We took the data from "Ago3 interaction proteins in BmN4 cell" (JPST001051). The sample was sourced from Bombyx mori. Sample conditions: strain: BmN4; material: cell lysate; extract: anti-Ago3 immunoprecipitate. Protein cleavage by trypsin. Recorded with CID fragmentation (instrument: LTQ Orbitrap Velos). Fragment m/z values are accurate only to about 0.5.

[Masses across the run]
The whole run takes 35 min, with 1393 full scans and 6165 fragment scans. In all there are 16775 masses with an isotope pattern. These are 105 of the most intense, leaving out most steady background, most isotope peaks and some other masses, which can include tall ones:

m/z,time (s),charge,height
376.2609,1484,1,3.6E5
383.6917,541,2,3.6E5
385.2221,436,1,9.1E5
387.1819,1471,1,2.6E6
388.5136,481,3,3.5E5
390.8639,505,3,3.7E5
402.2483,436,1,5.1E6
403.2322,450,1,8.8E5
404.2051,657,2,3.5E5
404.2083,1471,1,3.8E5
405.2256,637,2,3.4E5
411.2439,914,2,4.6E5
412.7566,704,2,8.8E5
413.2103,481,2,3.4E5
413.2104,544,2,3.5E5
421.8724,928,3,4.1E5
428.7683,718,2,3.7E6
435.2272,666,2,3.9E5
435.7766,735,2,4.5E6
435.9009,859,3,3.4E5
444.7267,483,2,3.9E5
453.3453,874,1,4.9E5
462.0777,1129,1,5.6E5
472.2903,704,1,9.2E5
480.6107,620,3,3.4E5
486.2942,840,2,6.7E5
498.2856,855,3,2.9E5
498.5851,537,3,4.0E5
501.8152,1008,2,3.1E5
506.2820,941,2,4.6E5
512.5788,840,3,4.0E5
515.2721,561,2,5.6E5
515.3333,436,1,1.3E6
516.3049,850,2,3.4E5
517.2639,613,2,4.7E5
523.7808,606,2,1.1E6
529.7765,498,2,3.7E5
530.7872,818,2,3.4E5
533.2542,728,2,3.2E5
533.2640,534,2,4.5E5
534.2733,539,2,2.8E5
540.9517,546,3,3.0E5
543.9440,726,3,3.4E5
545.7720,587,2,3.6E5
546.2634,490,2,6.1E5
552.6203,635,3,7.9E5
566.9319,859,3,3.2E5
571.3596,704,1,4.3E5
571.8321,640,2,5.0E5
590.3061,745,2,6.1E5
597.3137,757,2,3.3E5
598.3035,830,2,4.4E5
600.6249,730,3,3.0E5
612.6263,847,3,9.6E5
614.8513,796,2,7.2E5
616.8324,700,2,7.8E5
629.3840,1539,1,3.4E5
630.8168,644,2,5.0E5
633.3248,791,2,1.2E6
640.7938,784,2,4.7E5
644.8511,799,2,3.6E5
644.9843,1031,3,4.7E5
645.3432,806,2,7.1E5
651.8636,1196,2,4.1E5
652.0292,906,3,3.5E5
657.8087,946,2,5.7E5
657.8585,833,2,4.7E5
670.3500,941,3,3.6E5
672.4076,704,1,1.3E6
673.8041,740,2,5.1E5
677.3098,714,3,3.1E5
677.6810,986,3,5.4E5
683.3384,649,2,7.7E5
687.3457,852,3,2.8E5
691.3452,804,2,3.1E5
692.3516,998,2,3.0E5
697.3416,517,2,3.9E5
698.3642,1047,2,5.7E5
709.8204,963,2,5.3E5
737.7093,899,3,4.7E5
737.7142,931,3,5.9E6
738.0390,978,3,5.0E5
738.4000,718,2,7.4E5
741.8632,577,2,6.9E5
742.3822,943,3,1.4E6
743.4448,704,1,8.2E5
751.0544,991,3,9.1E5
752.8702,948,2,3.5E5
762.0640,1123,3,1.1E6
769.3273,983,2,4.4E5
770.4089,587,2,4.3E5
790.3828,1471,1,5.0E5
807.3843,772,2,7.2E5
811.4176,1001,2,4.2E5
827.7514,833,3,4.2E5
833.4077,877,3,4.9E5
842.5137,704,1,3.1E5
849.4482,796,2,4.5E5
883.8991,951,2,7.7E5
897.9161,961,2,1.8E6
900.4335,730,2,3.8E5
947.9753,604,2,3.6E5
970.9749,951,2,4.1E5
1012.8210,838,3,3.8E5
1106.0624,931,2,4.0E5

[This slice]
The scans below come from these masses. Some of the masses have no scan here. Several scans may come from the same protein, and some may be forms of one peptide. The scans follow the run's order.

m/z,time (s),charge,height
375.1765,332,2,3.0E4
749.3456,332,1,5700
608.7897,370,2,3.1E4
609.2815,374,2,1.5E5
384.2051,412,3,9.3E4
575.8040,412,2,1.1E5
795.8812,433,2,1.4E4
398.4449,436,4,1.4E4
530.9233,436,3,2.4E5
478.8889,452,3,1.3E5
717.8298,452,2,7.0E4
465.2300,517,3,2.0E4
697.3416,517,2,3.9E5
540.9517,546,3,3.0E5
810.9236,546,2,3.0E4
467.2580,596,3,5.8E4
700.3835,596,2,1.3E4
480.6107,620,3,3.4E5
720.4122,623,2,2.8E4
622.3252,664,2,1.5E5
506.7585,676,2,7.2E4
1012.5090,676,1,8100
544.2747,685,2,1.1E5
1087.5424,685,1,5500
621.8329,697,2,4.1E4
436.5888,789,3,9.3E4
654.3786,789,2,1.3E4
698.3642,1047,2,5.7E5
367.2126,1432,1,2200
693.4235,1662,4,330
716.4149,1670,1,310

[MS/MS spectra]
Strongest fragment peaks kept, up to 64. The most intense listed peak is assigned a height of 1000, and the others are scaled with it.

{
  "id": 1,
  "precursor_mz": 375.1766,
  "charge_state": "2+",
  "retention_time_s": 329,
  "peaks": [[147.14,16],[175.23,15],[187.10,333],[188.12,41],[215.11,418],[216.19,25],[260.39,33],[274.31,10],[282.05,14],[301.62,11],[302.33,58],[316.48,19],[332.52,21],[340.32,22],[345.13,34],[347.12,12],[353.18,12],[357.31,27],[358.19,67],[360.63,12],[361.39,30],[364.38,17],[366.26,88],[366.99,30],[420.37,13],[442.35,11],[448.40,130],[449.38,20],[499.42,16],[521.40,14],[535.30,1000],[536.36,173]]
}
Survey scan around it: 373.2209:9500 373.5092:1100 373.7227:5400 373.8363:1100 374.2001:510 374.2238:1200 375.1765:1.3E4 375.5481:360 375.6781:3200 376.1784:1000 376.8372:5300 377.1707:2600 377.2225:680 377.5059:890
Likeliest peptide: DVSSADR, probability 90%
Assigned peaks: y3 at 361.39, y4 at 448.40, y5 at 535.30, b2 at 215.11, b3 at 302.33, a2 at 187.10, p-H2O 2+ at 366.26, y4 iso1 at 449.38, y5 iso1 at 536.36

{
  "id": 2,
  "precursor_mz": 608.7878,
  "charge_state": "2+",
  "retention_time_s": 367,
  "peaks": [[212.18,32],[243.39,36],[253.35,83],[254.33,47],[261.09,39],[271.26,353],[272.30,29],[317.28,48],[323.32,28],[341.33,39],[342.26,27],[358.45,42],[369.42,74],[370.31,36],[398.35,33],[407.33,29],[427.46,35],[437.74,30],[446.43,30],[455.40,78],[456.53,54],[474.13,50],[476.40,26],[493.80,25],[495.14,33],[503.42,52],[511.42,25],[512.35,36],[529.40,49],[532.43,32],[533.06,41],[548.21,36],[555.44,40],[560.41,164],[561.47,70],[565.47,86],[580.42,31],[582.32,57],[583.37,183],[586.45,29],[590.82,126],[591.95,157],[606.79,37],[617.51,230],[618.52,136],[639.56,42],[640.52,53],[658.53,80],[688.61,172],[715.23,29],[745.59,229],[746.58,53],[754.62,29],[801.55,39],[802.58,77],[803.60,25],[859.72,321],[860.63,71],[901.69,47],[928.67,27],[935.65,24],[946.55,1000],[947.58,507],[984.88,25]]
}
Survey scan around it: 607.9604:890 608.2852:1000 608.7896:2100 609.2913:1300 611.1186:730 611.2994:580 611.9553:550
Likeliest peptide: NGVSGGGAGGGEAAR, probability 99%
Assigned peaks: y3 at 317.28, y4 at 446.43, y5 at 503.42, y6 at 560.41, y7 at 617.51, y8 at 688.61, y9 at 745.59, y10 at 802.58, y11 at 859.72, y12 at 946.55, b3 at 271.26, b4 at 358.45, b7 at 529.40, y12-H2O at 928.67, b3-H2O at 253.35, b4-NH3 at 341.33, b5-NH3 at 398.35, b6-NH3 at 455.40, b7-H2O at 511.42, b7-NH3 at 512.35, b8-NH3 at 583.37, b9-H2O at 639.56, b9-NH3 at 640.52, a3 at 243.39, y6 iso1 at 561.47, y9 iso1 at 746.58, y10 iso1 at 803.60, y11 iso1 at 860.63, y12 iso1 at 947.58

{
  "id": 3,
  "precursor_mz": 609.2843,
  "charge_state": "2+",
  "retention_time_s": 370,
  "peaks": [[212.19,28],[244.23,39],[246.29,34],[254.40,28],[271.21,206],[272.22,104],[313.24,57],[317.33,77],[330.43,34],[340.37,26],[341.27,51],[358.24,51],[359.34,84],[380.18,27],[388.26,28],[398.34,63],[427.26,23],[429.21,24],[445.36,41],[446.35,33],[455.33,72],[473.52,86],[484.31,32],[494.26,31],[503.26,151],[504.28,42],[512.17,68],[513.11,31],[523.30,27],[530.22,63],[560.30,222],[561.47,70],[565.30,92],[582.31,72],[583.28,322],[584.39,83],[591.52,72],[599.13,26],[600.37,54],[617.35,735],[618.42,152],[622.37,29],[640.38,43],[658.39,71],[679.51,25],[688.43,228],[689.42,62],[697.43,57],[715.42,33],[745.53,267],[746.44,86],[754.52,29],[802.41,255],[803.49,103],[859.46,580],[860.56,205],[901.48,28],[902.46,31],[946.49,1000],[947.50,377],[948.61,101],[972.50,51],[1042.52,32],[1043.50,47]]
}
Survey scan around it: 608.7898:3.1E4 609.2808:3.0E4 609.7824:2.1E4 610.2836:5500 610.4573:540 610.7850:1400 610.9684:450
Against scan 2, this peptide measures about 0.99 Da heavier. The peaks in common include scan 2's y5, y6, y7, y8, y9, y10, y11 and y12.
Likeliest peptide: N[+0.9840]GVSGGGAGGGEAAR, probability 98%
Assigned peaks: y2 at 246.29, y3 at 317.33, y5 at 503.26, y6 at 560.30, y7 at 617.35, y8 at 688.43, y9 at 745.53, y10 at 802.41, y11 at 859.46, y12 at 946.49, y13 2+ at 523.30, b3 at 272.22, b4 at 359.34, b7 at 530.22, b9 at 658.39, b10 at 715.42, b12 at 901.48, b13 at 972.50, b14 at 1043.50, y4-NH3 at 429.21, b4-H2O at 341.27, b5-H2O at 398.34, b6-H2O at 455.33, b8-H2O at 583.28, b9-H2O at 640.38, b10-H2O at 697.43, a3 at 244.23, a5 at 388.26, a6 at 445.36, y5 iso1 at 504.28, y6 iso1 at 561.47, b8-H2O iso1 at 584.39, y7 iso1 at 618.42, y8 iso1 at 689.42, y9 iso1 at 746.44, y10 iso1 at 803.49, y11 iso1 at 860.56, y12 iso1 at 947.50

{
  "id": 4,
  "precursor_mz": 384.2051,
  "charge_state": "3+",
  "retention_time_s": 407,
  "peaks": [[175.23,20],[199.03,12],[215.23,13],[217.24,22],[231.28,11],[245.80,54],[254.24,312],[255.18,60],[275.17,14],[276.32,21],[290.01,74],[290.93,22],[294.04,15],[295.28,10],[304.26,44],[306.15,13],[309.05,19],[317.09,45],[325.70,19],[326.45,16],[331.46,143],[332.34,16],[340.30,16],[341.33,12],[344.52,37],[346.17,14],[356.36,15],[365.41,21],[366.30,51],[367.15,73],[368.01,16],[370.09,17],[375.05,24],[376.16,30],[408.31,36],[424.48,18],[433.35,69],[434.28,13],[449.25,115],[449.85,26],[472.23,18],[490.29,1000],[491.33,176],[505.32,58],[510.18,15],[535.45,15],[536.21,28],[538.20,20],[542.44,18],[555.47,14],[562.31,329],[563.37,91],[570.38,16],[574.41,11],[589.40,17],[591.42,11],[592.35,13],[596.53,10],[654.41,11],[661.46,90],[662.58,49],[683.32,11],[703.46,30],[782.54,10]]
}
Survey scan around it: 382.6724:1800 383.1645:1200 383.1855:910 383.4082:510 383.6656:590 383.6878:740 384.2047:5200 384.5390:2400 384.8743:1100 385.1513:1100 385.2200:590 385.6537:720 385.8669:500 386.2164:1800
Likeliest peptide: RPPPGGVGEER, probability 99%
Assigned peaks: y2 at 304.26, y3 at 433.35, y3 2+ at 217.24, y4 at 490.29, y4 2+ at 245.80, y7 at 703.46, y9 2+ at 449.25, b2 at 254.24, b5 at 505.32, b6 at 562.31, b7 at 661.46, b7 2+ at 331.46, y3 iso1 at 434.28, y4 iso1 at 491.33, b6 iso1 at 563.37, b7 iso1 at 662.58

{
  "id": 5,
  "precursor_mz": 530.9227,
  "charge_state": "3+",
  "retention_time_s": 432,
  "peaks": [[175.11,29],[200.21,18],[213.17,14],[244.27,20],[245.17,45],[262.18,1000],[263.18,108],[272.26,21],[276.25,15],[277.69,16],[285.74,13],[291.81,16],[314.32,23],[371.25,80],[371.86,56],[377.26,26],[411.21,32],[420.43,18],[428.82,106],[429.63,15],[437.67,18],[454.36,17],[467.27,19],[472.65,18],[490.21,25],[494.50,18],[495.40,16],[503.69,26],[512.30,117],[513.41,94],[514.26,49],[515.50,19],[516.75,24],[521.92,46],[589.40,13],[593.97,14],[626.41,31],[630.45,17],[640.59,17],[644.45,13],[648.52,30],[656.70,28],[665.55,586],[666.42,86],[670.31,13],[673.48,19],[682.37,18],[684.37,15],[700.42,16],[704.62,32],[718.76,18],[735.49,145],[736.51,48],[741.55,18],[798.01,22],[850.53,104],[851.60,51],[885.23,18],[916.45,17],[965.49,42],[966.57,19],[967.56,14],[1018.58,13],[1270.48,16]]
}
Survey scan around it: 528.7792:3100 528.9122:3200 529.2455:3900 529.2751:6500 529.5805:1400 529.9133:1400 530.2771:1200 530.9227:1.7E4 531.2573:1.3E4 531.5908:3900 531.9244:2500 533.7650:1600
Likeliest peptide: RRPTDDDSSALDSR, probability 99%
Assigned peaks: y1 at 175.11, y2 at 262.18, y3 at 377.26, y4 at 490.21, y6 at 648.52, y7 at 735.49, y8 at 850.53, y9 at 965.49, b5 at 626.41, b6 2+ at 371.25, b7 2+ at 428.82, b12 2+ at 665.55, y2-H2O at 244.27, y2-NH3 at 245.17, y7 iso1 at 736.51, y8 iso1 at 851.60, y9 iso1 at 966.57

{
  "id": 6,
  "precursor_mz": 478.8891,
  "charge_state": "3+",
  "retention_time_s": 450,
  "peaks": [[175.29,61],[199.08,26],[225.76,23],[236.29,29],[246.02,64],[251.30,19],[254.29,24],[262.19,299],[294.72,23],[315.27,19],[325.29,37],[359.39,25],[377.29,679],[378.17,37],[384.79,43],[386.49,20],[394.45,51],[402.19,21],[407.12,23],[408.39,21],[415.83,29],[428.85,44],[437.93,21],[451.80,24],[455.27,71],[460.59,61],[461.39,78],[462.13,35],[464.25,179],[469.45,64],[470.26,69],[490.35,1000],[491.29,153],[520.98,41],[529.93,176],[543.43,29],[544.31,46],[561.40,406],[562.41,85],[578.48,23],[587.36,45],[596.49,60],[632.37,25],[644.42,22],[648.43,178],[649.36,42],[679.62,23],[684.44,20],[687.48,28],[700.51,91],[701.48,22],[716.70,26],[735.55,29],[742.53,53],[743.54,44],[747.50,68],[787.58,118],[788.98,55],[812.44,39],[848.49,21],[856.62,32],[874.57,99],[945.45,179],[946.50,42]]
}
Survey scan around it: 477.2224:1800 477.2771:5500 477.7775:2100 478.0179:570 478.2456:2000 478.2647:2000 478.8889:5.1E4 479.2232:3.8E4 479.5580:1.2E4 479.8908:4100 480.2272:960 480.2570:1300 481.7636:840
Compared with scan 5, the neutral mass is about 156.10 Da lighter. Recurring here: scan 5's y1, y2, y3, y4, y6 and y7. Moved by the same mass, divided by the ion's charge: scan 5's b5 to 470.26 (b4 here), b12 2+ to 587.36 (b11 2+ here).
Likeliest peptide: RPTDDDSSALDSR, probability 99%
Assigned peaks: y1 at 175.29, y2 at 262.19, y3 at 377.29, y4 at 490.35, y5 at 561.40, y6 at 648.43, y7 at 735.55, b2 at 254.29, b4 at 470.26, b6 at 700.51, b7 at 787.58, b7 2+ at 394.45, b8 at 874.57, b8 2+ at 437.93, b9 at 945.45, b10 2+ at 529.93, b11 2+ at 587.36, y5-H2O at 543.43, b9-H2O 2+ at 464.25, y3 iso1 at 378.17, y4 iso1 at 491.29, y5 iso1 at 562.41, y6 iso1 at 649.36, b6 iso1 at 701.48, b9 iso1 at 946.50

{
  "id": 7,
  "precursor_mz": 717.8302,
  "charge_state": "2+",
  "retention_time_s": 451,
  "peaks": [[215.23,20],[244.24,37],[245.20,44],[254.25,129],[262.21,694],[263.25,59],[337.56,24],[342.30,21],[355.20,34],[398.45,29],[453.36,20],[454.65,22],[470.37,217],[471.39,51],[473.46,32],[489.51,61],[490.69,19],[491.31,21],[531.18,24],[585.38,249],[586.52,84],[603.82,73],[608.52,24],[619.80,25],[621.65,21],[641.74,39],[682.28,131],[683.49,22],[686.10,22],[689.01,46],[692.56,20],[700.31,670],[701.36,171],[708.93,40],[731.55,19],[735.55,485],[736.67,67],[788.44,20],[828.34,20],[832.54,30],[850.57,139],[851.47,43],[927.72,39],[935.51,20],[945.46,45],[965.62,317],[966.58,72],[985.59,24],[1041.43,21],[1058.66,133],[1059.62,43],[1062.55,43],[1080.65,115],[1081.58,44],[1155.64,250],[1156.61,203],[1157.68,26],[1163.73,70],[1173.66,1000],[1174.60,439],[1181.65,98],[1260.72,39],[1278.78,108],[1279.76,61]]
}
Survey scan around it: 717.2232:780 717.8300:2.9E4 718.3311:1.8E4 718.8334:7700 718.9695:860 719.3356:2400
Same neutral mass as scan 6, at another charge and at about the same time. Recurring here: that scan's b2, b4, b6, b9, y2 and y7.
Likeliest peptide: RPTDDDSSALDSR, probability 99%
Assigned peaks: y2 at 262.21, y7 at 735.55, y8 at 850.57, y9 at 965.62, y10 at 1080.65, y11 at 1181.65, y12 at 1278.78, b2 at 254.25, b4 at 470.37, b5 at 585.38, b6 at 700.31, b9 at 945.46, b10 at 1058.66, b11 at 1173.66, y2-H2O at 244.24, y2-NH3 at 245.20, y8-H2O at 832.54, y10-H2O at 1062.55, y11-H2O at 1163.73, b4-NH3 at 453.36, b11-H2O at 1155.64, p-H2O 2+ at 708.93, b4 iso1 at 471.39, b5 iso1 at 586.52, b6 iso1 at 701.36, y7 iso1 at 736.67, y8 iso1 at 851.47, y9 iso1 at 966.58, b10 iso1 at 1059.62, y10 iso1 at 1081.58, b11 iso1 at 1174.60, y12 iso1 at 1279.76

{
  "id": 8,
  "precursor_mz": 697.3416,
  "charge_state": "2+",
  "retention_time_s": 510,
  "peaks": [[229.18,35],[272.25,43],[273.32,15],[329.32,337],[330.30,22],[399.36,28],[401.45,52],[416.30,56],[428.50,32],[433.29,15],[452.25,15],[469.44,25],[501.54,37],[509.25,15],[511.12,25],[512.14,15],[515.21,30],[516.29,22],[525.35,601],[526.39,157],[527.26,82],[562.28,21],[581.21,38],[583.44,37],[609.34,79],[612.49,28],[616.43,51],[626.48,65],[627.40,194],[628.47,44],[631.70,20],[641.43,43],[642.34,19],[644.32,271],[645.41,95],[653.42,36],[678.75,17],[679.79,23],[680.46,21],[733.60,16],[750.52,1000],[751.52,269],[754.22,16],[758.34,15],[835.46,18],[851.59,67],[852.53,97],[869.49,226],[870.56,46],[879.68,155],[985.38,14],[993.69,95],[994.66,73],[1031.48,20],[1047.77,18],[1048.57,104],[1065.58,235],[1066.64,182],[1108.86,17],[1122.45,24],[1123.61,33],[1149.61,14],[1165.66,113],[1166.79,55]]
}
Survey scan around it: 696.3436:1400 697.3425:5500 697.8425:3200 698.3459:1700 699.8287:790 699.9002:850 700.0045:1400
Likeliest peptide: VEGDNEPQPVGPR, probability 99%
Assigned peaks: y2 at 272.25, y3 at 329.32, y4 at 428.50, y5 at 525.35, y6 at 653.42, y7 at 750.52, y8 at 879.68, y9 at 993.69, y11 at 1165.66, y11 2+ at 583.44, b2 at 229.18, b5 at 515.21, b6 at 644.32, b8 at 869.49, b10 at 1065.58, b6-H2O at 626.48, b6-NH3 at 627.40, b8-H2O at 851.59, b8-NH3 at 852.53, b10-NH3 at 1048.57, a6 at 616.43, y5 iso1 at 526.39, b6-NH3 iso1 at 628.47, b6 iso1 at 645.41, y7 iso1 at 751.52, b8 iso1 at 870.56, y9 iso1 at 994.66, b10 iso1 at 1066.64, y11 iso1 at 1166.79

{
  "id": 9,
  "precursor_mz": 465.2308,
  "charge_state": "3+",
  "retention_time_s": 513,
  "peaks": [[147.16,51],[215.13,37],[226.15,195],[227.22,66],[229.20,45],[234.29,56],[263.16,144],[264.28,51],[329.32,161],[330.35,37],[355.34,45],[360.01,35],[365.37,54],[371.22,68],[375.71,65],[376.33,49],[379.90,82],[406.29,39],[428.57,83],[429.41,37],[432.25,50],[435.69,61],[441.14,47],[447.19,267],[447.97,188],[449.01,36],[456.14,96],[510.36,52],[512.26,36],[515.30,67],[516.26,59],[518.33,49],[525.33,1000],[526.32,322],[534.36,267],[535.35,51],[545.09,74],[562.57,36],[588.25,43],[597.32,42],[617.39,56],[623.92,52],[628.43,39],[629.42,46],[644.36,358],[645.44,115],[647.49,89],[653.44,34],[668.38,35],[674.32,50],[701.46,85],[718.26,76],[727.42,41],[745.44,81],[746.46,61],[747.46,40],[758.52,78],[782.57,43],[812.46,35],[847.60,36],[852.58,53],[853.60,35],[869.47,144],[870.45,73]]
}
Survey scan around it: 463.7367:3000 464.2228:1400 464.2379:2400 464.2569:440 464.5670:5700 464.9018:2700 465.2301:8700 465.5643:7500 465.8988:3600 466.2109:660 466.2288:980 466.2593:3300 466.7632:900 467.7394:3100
Same neutral mass as scan 8, at another charge and at about the same time. Recurring here: scan 8's b2, b5, b6, b8, y3, y5 and y6.
Likeliest peptide: VEGDNEPQPVGPR, probability 99%
Assigned peaks: y3 at 329.32, y5 at 525.33, y5 2+ at 263.16, y6 at 653.44, b2 at 229.20, b5 at 515.30, b6 at 644.36, b7 2+ at 371.22, b8 at 869.47, y5 iso1 at 526.32, b6 iso1 at 645.44, b8 iso1 at 870.45

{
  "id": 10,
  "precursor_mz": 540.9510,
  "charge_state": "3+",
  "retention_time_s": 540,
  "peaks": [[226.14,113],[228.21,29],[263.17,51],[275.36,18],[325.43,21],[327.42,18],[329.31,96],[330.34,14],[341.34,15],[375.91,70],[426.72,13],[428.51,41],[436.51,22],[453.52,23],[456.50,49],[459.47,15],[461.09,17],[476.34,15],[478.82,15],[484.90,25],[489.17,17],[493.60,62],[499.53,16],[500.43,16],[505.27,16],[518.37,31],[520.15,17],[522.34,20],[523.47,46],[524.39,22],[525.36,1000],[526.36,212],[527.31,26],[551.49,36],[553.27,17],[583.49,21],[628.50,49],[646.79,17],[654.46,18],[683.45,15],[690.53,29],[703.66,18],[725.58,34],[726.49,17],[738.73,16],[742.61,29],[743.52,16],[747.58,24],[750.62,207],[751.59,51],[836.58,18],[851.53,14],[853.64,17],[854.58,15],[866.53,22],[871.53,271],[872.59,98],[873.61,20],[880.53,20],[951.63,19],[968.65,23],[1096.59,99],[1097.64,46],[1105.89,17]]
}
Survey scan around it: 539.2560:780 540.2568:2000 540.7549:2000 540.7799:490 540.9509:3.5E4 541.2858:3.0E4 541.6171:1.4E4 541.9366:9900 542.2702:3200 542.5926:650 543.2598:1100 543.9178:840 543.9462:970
Relative to scan 9, the neutral mass is about 227.16 Da heavier. Recurring here: scan 9's y3 and y5. Moved by the same mass, divided by the ion's charge: scan 9's b2 to 456.50 (b4 here), b5 to 742.61 (b7 here), b6 to 871.53 (b8 here), b7 2+ to 484.90 (b9 2+ here), b8 to 1096.59 (b10 here).
Likeliest peptide: VKVEGDNEPQPVGPR, probability 99%
Assigned peaks: y3 at 329.31, y5 at 525.36, y7 at 750.62, y7 2+ at 375.91, y11 2+ at 583.49, b2 at 228.21, b4 at 456.50, b6 at 628.50, b7 at 742.61, b8 at 871.53, b8 2+ at 436.51, b9 at 968.65, b9 2+ at 484.90, b10 at 1096.59, y5 iso1 at 526.36, b7 iso1 at 743.52, y7 iso1 at 751.59, b8 iso1 at 872.59, b10 iso1 at 1097.64

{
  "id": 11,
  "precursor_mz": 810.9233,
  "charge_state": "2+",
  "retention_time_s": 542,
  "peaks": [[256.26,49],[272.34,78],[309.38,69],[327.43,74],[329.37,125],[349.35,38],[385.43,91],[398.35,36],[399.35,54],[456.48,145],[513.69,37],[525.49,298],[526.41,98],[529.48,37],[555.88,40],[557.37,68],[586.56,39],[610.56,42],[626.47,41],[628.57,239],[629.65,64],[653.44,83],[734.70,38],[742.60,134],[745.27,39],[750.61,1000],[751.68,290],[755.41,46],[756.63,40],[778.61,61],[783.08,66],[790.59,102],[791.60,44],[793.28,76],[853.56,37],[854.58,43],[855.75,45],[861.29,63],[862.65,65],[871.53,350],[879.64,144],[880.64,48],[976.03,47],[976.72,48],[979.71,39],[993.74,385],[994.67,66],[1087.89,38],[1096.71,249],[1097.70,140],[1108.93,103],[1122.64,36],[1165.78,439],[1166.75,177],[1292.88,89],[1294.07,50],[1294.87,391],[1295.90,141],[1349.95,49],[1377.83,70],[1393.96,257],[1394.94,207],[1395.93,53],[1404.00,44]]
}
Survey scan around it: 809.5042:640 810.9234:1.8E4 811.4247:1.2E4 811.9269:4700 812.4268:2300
The same neutral mass as scan 10, at another charge and at about the same time. Shared peaks include that scan's b4, b6, b7, b8, b10, y3, y5 and y7.
Likeliest peptide: VKVEGDNEPQPVGPR, probability 99%
Assigned peaks: y2 at 272.34, y3 at 329.37, y5 at 525.49, y6 at 653.44, y7 at 750.61, y8 at 879.64, y9 at 993.74, y11 at 1165.78, y12 at 1294.87, y13 at 1393.96, b3 at 327.43, b4 at 456.48, b6 at 628.57, b7 at 742.60, b8 at 871.53, b10 at 1096.71, b12 at 1292.88, b13 at 1349.95, y8-NH3 at 862.65, y9-NH3 at 976.72, b3-H2O at 309.38, b6-H2O at 610.56, b8-H2O at 853.56, b8-NH3 at 854.58, y5 iso1 at 526.41, b6 iso1 at 629.65, y7 iso1 at 751.68, y8 iso1 at 880.64, y9 iso1 at 994.67, b10 iso1 at 1097.70, y11 iso1 at 1166.75, b12 iso1 at 1294.07, y12 iso1 at 1295.90, y13 iso1 at 1394.94

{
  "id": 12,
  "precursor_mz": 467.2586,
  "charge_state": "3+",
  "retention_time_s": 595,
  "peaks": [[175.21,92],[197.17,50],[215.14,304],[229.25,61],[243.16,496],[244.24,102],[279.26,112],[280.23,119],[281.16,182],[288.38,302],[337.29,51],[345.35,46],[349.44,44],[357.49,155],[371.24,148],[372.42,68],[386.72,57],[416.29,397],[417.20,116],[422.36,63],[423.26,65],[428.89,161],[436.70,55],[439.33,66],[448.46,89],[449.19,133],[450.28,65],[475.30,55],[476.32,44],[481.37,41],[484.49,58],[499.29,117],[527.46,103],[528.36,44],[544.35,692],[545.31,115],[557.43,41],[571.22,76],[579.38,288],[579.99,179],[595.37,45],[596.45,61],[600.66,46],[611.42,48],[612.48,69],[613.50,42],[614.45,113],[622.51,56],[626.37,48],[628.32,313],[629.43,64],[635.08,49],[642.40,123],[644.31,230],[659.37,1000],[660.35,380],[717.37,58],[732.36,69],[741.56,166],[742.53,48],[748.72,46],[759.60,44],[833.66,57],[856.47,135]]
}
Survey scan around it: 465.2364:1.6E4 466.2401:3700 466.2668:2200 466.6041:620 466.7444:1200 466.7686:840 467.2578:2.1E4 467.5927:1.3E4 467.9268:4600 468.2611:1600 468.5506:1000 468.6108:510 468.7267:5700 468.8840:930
Likeliest peptide: LEKQEIDQQLR, probability 99%
Assigned peaks: y1 at 175.21, y2 at 288.38, y3 at 416.29, y4 at 544.35, y5 at 659.37, y9 2+ at 579.38, y10 2+ at 644.31, b2 at 243.16, b4 at 499.29, b5 at 628.32, b6 at 741.56, b7 at 856.47, b7 2+ at 428.89, b4-H2O at 481.37, a2 at 215.14, b3 or b6 2+ at 371.24, y3 iso1 at 417.20, y4 iso1 at 545.31, b5 iso1 at 629.43, y5 iso1 at 660.35, b6 iso1 at 742.53

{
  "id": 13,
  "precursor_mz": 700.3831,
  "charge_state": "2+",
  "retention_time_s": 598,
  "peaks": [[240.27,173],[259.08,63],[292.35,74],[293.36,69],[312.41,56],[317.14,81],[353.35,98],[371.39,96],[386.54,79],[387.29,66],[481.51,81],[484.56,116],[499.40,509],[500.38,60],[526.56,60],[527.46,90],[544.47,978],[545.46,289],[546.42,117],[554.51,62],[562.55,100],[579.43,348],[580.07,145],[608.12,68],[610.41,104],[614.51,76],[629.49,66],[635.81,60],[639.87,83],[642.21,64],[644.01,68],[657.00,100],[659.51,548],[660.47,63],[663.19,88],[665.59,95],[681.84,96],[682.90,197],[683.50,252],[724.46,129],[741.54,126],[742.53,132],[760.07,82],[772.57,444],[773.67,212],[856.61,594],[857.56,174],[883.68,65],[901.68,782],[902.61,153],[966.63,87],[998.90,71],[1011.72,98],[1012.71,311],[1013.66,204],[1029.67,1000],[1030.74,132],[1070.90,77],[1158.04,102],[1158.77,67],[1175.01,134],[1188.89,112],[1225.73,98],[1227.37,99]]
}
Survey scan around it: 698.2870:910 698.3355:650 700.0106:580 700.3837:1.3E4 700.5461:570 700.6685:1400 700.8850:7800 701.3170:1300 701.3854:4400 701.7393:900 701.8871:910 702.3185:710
The same neutral mass as scan 12, at another charge and at about the same time. The peaks in common include scan 12's b4, b6, b7, y4, y5, y9 2+ and y10 2+.
Likeliest peptide: LEKQEIDQQLR, probability 99%
Assigned peaks: y4 at 544.47, y5 at 659.51, y6 at 772.57, y7 at 901.68, y8 at 1029.67, y9 2+ at 579.43, y10 2+ at 644.01, b3 at 371.39, b4 at 499.40, b6 at 741.54, b7 at 856.61, b10 at 1225.73, y4-H2O at 526.56, y4-NH3 at 527.46, y7-H2O at 883.68, b3-H2O at 353.35, b4-H2O at 481.51, b5-H2O at 610.41, b6-NH3 at 724.46, b8-H2O at 966.63, b4 iso1 at 500.38, y4 iso1 at 545.46, y5 iso1 at 660.47, y6 iso1 at 773.67, b7 iso1 at 857.56, y7 iso1 at 902.61, y8 iso1 at 1030.74

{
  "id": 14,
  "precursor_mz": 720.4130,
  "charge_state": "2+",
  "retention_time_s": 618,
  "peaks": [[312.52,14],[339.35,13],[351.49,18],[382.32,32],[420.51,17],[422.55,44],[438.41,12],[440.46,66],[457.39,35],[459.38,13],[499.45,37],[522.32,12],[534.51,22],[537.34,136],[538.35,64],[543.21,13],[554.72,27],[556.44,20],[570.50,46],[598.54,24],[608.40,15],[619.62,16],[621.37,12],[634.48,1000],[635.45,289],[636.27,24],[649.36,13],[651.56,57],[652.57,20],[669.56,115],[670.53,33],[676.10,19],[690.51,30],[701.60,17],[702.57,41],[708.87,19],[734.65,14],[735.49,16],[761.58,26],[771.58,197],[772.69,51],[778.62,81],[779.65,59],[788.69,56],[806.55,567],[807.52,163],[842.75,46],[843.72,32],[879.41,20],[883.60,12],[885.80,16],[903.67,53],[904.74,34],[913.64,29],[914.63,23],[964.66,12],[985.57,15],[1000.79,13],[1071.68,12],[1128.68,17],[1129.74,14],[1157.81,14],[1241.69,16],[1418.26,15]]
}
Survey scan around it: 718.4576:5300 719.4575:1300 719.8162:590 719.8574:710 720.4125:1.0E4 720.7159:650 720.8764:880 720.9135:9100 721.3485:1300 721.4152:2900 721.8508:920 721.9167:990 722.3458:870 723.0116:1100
Likeliest peptide: VVLGSAAAHPPPPAR, probability 99%
Assigned peaks: y4 at 440.46, y5 at 537.34, y6 at 634.48, y7 at 771.58, y8 at 842.75, y9 at 913.64, y9 2+ at 457.39, b7 at 598.54, b8 at 669.56, b9 at 806.55, b10 at 903.67, b8-H2O at 651.56, b9-H2O at 788.69, a6 at 499.45, a7 at 570.50, a9 at 778.62, y5 iso1 at 538.35, y6 iso1 at 635.45, b8-H2O iso1 at 652.57, b8 iso1 at 670.53, y7 iso1 at 772.69, b9 iso1 at 807.52, y8 iso1 at 843.72, b10 iso1 at 904.74

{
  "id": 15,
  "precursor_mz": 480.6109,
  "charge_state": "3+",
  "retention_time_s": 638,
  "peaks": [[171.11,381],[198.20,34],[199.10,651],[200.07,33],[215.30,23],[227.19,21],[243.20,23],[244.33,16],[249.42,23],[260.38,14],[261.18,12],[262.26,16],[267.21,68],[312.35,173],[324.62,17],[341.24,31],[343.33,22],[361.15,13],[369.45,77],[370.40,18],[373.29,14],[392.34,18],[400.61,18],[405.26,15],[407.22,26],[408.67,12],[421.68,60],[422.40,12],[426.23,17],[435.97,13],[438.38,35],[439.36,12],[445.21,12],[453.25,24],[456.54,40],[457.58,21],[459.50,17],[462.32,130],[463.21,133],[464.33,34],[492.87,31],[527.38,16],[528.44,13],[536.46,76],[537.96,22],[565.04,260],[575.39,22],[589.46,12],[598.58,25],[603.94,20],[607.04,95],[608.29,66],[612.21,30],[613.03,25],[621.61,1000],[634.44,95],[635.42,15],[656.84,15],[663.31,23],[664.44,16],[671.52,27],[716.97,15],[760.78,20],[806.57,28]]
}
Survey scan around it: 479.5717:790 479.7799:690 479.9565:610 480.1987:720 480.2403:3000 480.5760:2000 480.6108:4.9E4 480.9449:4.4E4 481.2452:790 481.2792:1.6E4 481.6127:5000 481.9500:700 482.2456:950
Likeliest peptide: VVLGSAAAHPPPPAR, probability 99%
Assigned peaks: y3 at 343.33, y6 at 634.44, y10 2+ at 492.87, y11 2+ at 536.46, y12 2+ at 565.04, y13 2+ at 621.61, b2 at 199.10, b3 at 312.35, b4 at 369.45, b5 at 456.54, b9 at 806.57, b5-H2O at 438.38, a2 at 171.11, b4 iso1 at 370.40, b5-H2O iso1 at 439.36, y6 iso1 at 635.42

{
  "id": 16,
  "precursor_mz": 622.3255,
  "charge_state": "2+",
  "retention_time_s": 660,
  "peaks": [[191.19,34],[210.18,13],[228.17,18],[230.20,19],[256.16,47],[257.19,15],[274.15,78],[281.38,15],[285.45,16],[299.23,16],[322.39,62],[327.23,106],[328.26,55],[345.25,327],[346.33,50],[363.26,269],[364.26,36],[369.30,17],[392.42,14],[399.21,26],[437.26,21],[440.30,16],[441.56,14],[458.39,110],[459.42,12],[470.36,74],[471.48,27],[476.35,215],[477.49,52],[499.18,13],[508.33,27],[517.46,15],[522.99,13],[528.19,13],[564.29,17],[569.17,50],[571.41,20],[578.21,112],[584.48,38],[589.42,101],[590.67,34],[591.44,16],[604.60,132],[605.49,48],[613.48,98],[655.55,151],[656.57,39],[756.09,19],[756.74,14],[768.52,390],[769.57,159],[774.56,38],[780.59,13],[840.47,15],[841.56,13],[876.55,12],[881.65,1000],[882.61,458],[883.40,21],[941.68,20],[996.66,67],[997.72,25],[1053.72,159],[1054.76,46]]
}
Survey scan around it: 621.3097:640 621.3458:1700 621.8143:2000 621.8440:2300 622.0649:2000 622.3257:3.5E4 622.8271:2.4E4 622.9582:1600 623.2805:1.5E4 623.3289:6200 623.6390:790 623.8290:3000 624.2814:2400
Likeliest peptide: RGAGGAGGALLN[+0.9840]GTA, probability 98%
Assigned peaks: y2 at 191.19, y4 at 363.26, y5 at 476.35, y6 at 589.42, y9 at 774.56, b5 at 399.21, b6 at 470.36, b8 at 584.48, b9 at 655.55, b10 at 768.52, b11 at 881.65, b12 at 996.66, b13 at 1053.72, b14 2+ at 578.21, y4-H2O at 345.25, y5-H2O at 458.39, y6-H2O at 571.41, y12-H2O at 941.68, p-H2O 2+ at 613.48, y4 iso1 at 364.26, y5-H2O iso1 at 459.42, b6 iso1 at 471.48, y5 iso1 at 477.49, b9 iso1 at 656.57, b10 iso1 at 769.57, b11 iso1 at 882.61, b12 iso1 at 997.72, b13 iso1 at 1054.76

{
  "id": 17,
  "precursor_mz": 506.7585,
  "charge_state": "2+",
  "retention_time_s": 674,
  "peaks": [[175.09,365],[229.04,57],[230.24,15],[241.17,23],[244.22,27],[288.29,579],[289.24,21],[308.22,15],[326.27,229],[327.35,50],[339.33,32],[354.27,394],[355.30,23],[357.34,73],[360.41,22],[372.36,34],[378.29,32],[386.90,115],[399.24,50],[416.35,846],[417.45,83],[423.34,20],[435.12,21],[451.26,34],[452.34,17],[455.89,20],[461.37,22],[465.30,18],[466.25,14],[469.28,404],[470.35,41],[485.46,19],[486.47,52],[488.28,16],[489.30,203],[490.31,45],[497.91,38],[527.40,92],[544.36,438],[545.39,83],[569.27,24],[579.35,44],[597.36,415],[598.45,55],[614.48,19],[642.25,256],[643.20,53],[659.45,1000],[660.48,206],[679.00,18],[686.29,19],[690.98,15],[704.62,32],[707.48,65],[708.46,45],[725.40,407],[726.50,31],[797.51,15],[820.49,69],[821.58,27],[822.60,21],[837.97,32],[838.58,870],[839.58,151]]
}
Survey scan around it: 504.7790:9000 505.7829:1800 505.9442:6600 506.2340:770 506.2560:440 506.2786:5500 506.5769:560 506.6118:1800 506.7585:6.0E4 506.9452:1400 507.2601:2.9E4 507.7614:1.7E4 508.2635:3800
Relative to scan 13, this peptide measures about 387.25 Da lighter. Shared peaks include that scan's y4 and y5. Shifted by that mass: that scan's b6 to 354.27 (b3 here), b7 to 469.28 (b4 here), b10 to 838.58 (b7 here).
Likeliest peptide: [-17.0265]-QEIDQQLR, probability 99%
Assigned peaks: y1 at 175.09, y2 at 288.29, y3 at 416.35, y4 at 544.36, y5 at 659.45, y6 2+ at 386.90, b2 at 241.17, b3 at 354.27, b4 at 469.28, b5 at 597.36, b6 at 725.40, b7 at 838.58, y3-NH3 at 399.24, y4-NH3 at 527.40, b4-H2O at 451.26, b5-H2O at 579.35, b6-H2O at 707.48, b7-H2O at 820.49, a3 at 326.27, p-H2O 2+ at 497.91, b3 iso1 at 355.30, y3 iso1 at 417.45, b4 iso1 at 470.35, y4 iso1 at 545.39, b5 iso1 at 598.45, y5 iso1 at 660.48, b6 iso1 at 726.50, b7 iso1 at 839.58

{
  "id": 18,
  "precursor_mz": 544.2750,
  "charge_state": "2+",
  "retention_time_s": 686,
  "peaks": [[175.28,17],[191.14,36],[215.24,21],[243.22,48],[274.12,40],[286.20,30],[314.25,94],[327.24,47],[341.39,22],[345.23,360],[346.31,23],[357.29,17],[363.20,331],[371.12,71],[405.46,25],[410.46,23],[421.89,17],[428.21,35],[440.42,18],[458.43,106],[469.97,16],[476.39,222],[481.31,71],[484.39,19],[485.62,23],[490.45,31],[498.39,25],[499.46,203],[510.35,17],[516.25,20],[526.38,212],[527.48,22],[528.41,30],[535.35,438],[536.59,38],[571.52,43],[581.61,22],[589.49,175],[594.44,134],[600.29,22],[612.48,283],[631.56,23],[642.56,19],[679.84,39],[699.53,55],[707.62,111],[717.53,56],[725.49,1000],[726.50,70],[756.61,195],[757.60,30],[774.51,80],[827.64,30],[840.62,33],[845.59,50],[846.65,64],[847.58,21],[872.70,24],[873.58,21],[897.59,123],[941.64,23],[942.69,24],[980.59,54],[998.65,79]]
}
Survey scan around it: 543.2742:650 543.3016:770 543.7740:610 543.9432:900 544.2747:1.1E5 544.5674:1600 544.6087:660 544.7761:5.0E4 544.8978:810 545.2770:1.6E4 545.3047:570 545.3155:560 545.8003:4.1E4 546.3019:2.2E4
Compared with scan 16, this peptide measures about 156.10 Da lighter. The peaks in common include scan 16's y2, y4, y5, y6 and y9. Moved by the same mass: scan 16's b5 to 243.22 (b4 here), b6 to 314.25 (b5 here), b9 to 499.46 (b8 here), b10 to 612.48 (b9 here), b11 to 725.49 (b10 here).
Likeliest peptide: GAGGAGGALLN[+0.9840]GTA, probability 98%
Assigned peaks: y2 at 191.14, y4 at 363.20, y5 at 476.39, y6 at 589.49, y8 at 717.53, y9 at 774.51, y10 at 845.59, b4 at 243.22, b5 at 314.25, b8 at 499.46, b9 at 612.48, b10 at 725.49, b11 at 840.62, b12 at 897.59, b13 at 998.65, y4-H2O at 345.23, y5-H2O at 458.43, y6-H2O at 571.52, y7-H2O at 642.56, y8-H2O at 699.53, y9-H2O at 756.61, y10-H2O at 827.64, y12-H2O at 941.64, y12-NH3 at 942.69, b8-H2O at 481.31, b9-H2O at 594.44, b10-H2O at 707.62, b13-H2O at 980.59, a4 at 215.24, a5 at 286.20, p-H2O 2+ at 535.35, b10 iso1 at 726.50

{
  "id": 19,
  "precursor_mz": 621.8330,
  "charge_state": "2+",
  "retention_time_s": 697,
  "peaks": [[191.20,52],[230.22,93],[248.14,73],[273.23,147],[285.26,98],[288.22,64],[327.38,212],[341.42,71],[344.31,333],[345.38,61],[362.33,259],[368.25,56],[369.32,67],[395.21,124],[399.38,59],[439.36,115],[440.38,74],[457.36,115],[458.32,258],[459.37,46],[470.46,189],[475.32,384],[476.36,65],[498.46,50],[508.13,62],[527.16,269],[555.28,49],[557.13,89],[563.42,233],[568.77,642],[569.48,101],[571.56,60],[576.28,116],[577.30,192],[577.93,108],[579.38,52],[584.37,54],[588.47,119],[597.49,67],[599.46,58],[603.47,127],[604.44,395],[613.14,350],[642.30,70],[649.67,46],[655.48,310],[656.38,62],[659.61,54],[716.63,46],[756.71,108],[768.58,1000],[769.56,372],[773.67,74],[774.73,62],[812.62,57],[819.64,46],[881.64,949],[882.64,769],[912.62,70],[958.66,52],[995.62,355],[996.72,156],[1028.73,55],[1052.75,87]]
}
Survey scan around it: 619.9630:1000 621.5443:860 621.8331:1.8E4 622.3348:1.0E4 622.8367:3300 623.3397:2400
Relative to scan 16, this peptide measures about 0.99 Da lighter. Recurring here: scan 16's b5, b6, b8, b9, b10, b11 and y2.
Likeliest peptide: RGAGGAGGALLNGTA, probability 99%
Assigned peaks: y2 at 191.20, y3 at 248.14, y4 at 362.33, y5 at 475.32, y6 at 588.47, y7 at 659.61, y8 at 716.63, y9 at 773.67, y12 at 958.66, b3 at 285.26, b5 at 399.38, b6 at 470.46, b8 at 584.37, b9 at 655.48, b10 at 768.58, b11 at 881.64, b12 at 995.62, b13 at 1052.75, b13 2+ at 527.16, y3-H2O at 230.22, y4-H2O at 344.31, y5-H2O at 457.36, y5-NH3 at 458.32, p-H2O 2+ at 613.14, y5-NH3 iso1 at 459.37, y5 iso1 at 476.36, b9 iso1 at 656.38, b10 iso1 at 769.56, b12 iso1 at 996.72

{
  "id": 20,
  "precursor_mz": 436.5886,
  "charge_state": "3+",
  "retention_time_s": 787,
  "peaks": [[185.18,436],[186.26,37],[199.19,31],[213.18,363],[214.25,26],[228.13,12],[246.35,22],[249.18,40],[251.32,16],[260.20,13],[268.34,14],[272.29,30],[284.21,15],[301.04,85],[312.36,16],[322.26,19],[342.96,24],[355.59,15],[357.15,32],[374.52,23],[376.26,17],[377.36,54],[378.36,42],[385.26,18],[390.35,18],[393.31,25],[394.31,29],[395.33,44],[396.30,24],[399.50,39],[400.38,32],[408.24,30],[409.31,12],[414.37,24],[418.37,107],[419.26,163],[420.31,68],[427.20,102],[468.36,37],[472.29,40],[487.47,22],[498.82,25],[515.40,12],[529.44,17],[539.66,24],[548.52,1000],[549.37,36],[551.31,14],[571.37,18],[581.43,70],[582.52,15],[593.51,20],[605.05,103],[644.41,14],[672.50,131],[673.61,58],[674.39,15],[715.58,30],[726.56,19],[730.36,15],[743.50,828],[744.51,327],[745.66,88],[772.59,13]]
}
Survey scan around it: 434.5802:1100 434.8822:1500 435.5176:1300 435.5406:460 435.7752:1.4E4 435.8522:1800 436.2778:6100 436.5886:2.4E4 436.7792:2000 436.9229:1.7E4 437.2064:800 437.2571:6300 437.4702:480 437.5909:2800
Likeliest peptide: VLVDYHIAHLK, probability 99%
Assigned peaks: y4 at 468.36, y8 2+ at 498.82, y9 2+ at 548.52, y10 2+ at 605.05, b2 at 213.18, b4 at 427.20, a2 at 185.18

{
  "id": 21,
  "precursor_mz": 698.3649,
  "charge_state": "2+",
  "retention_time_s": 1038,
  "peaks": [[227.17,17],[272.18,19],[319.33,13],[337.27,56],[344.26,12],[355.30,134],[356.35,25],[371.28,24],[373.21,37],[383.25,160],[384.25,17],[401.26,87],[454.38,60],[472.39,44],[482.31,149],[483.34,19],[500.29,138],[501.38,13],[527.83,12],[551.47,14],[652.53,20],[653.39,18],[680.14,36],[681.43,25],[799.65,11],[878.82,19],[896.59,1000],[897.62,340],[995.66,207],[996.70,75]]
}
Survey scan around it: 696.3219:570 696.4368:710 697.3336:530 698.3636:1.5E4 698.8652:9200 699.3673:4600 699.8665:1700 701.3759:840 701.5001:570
Likeliest peptide: EDGVVPFTFVGTK, probability 90%
Assigned peaks: y5 at 551.47, y6 at 652.53, y8 at 896.59, y9 at 995.66, b4 at 401.26, b5 at 500.29, b2-H2O at 227.17, b4-H2O at 383.25, b5-H2O at 482.31, a4 at 373.21, a5 at 472.39, b4-H2O iso1 at 384.25, b5-H2O iso1 at 483.34, b5 iso1 at 501.38, y8 iso1 at 897.62, y9 iso1 at 996.70

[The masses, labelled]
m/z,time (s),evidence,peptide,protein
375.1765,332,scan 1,DVSSADR,Agenet-like domain-containing protein (A0A8R2LVM1)
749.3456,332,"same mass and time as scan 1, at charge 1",DVSSADR,Agenet-like domain-containing protein (A0A8R2LVM1)
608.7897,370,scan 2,NGVSGGGAGGGEAAR,Agenet-like domain-containing protein (A0A8R2LVM1)
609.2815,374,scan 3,N[+0.9840]GVSGGGAGGGEAAR,Agenet-like domain-containing protein (A0A8R2LVM1)
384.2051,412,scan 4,RPPPGGVGEER,Agenet-like domain-containing protein (A0A8R2LVM1)
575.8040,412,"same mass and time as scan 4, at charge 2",RPPPGGVGEER,Agenet-like domain-containing protein (A0A8R2LVM1)
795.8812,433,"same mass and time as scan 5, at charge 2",RRPTDDDSSALDSR,Agenet-like domain-containing protein (A0A8R2LVM1)
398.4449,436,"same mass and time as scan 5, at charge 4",RRPTDDDSSALDSR,Agenet-like domain-containing protein (A0A8R2LVM1)
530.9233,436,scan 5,RRPTDDDSSALDSR,Agenet-like domain-containing protein (A0A8R2LVM1)
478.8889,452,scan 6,RPTDDDSSALDSR,Agenet-like domain-containing protein (A0A8R2LVM1)
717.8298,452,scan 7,RPTDDDSSALDSR,Agenet-like domain-containing protein (A0A8R2LVM1)
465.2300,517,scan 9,VEGDNEPQPVGPR,Agenet-like domain-containing protein (A0A8R2LVM1)
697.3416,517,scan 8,VEGDNEPQPVGPR,Agenet-like domain-containing protein (A0A8R2LVM1)
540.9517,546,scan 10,VKVEGDNEPQPVGPR,Agenet-like domain-containing protein (A0A8R2LVM1)
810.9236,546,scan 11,VKVEGDNEPQPVGPR,Agenet-like domain-containing protein (A0A8R2LVM1)
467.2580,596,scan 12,LEKQEIDQQLR,Agenet-like domain-containing protein (A0A8R2LVM1)
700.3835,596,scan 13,LEKQEIDQQLR,Agenet-like domain-containing protein (A0A8R2LVM1)
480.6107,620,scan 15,VVLGSAAAHPPPPAR,Agenet-like domain-containing protein (A0A8R2LVM1)
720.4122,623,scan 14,VVLGSAAAHPPPPAR,Agenet-like domain-containing protein (A0A8R2LVM1)
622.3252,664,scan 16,RGAGGAGGALLN[+0.9840]GTA,Agenet-like domain-containing protein (A0A8R2LVM1)
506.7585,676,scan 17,[-17.0265]-QEIDQQLR,Agenet-like domain-containing protein (A0A8R2LVM1)
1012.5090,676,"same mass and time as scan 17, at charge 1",[-17.0265]-QEIDQQLR,Agenet-like domain-containing protein (A0A8R2LVM1)
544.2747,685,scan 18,GAGGAGGALLN[+0.9840]GTA,Agenet-like domain-containing protein (A0A8R2LVM1)
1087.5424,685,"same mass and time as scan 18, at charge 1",GAGGAGGALLN[+0.9840]GTA,Agenet-like domain-containing protein (A0A8R2LVM1)
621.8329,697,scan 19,RGAGGAGGALLNGTA,Agenet-like domain-containing protein (A0A8R2LVM1)
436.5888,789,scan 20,VLVDYHIAHLK,Agenet-like domain-containing protein (A0A8R2LVM1)
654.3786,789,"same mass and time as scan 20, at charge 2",VLVDYHIAHLK,Agenet-like domain-containing protein (A0A8R2LVM1)
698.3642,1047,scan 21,EDGVVPFTFVGTK,Agenet-like domain-containing protein (A0A8R2LVM1)
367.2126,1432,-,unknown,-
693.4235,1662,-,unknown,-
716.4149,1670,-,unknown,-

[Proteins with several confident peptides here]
- Scans 1, 2, 3, 4, 5, 6, 7, 8, 9, 10, 11, 12, 13, 14, 15, 16, 17, 18, 19, 20 and 21: 14 peptides of Agenet-like domain-containing protein (A0A8R2LVM1). These scans cover residues 324-351, 359-369, 376-401, 407-417, 474-494 and 518-547 of its 547 residues.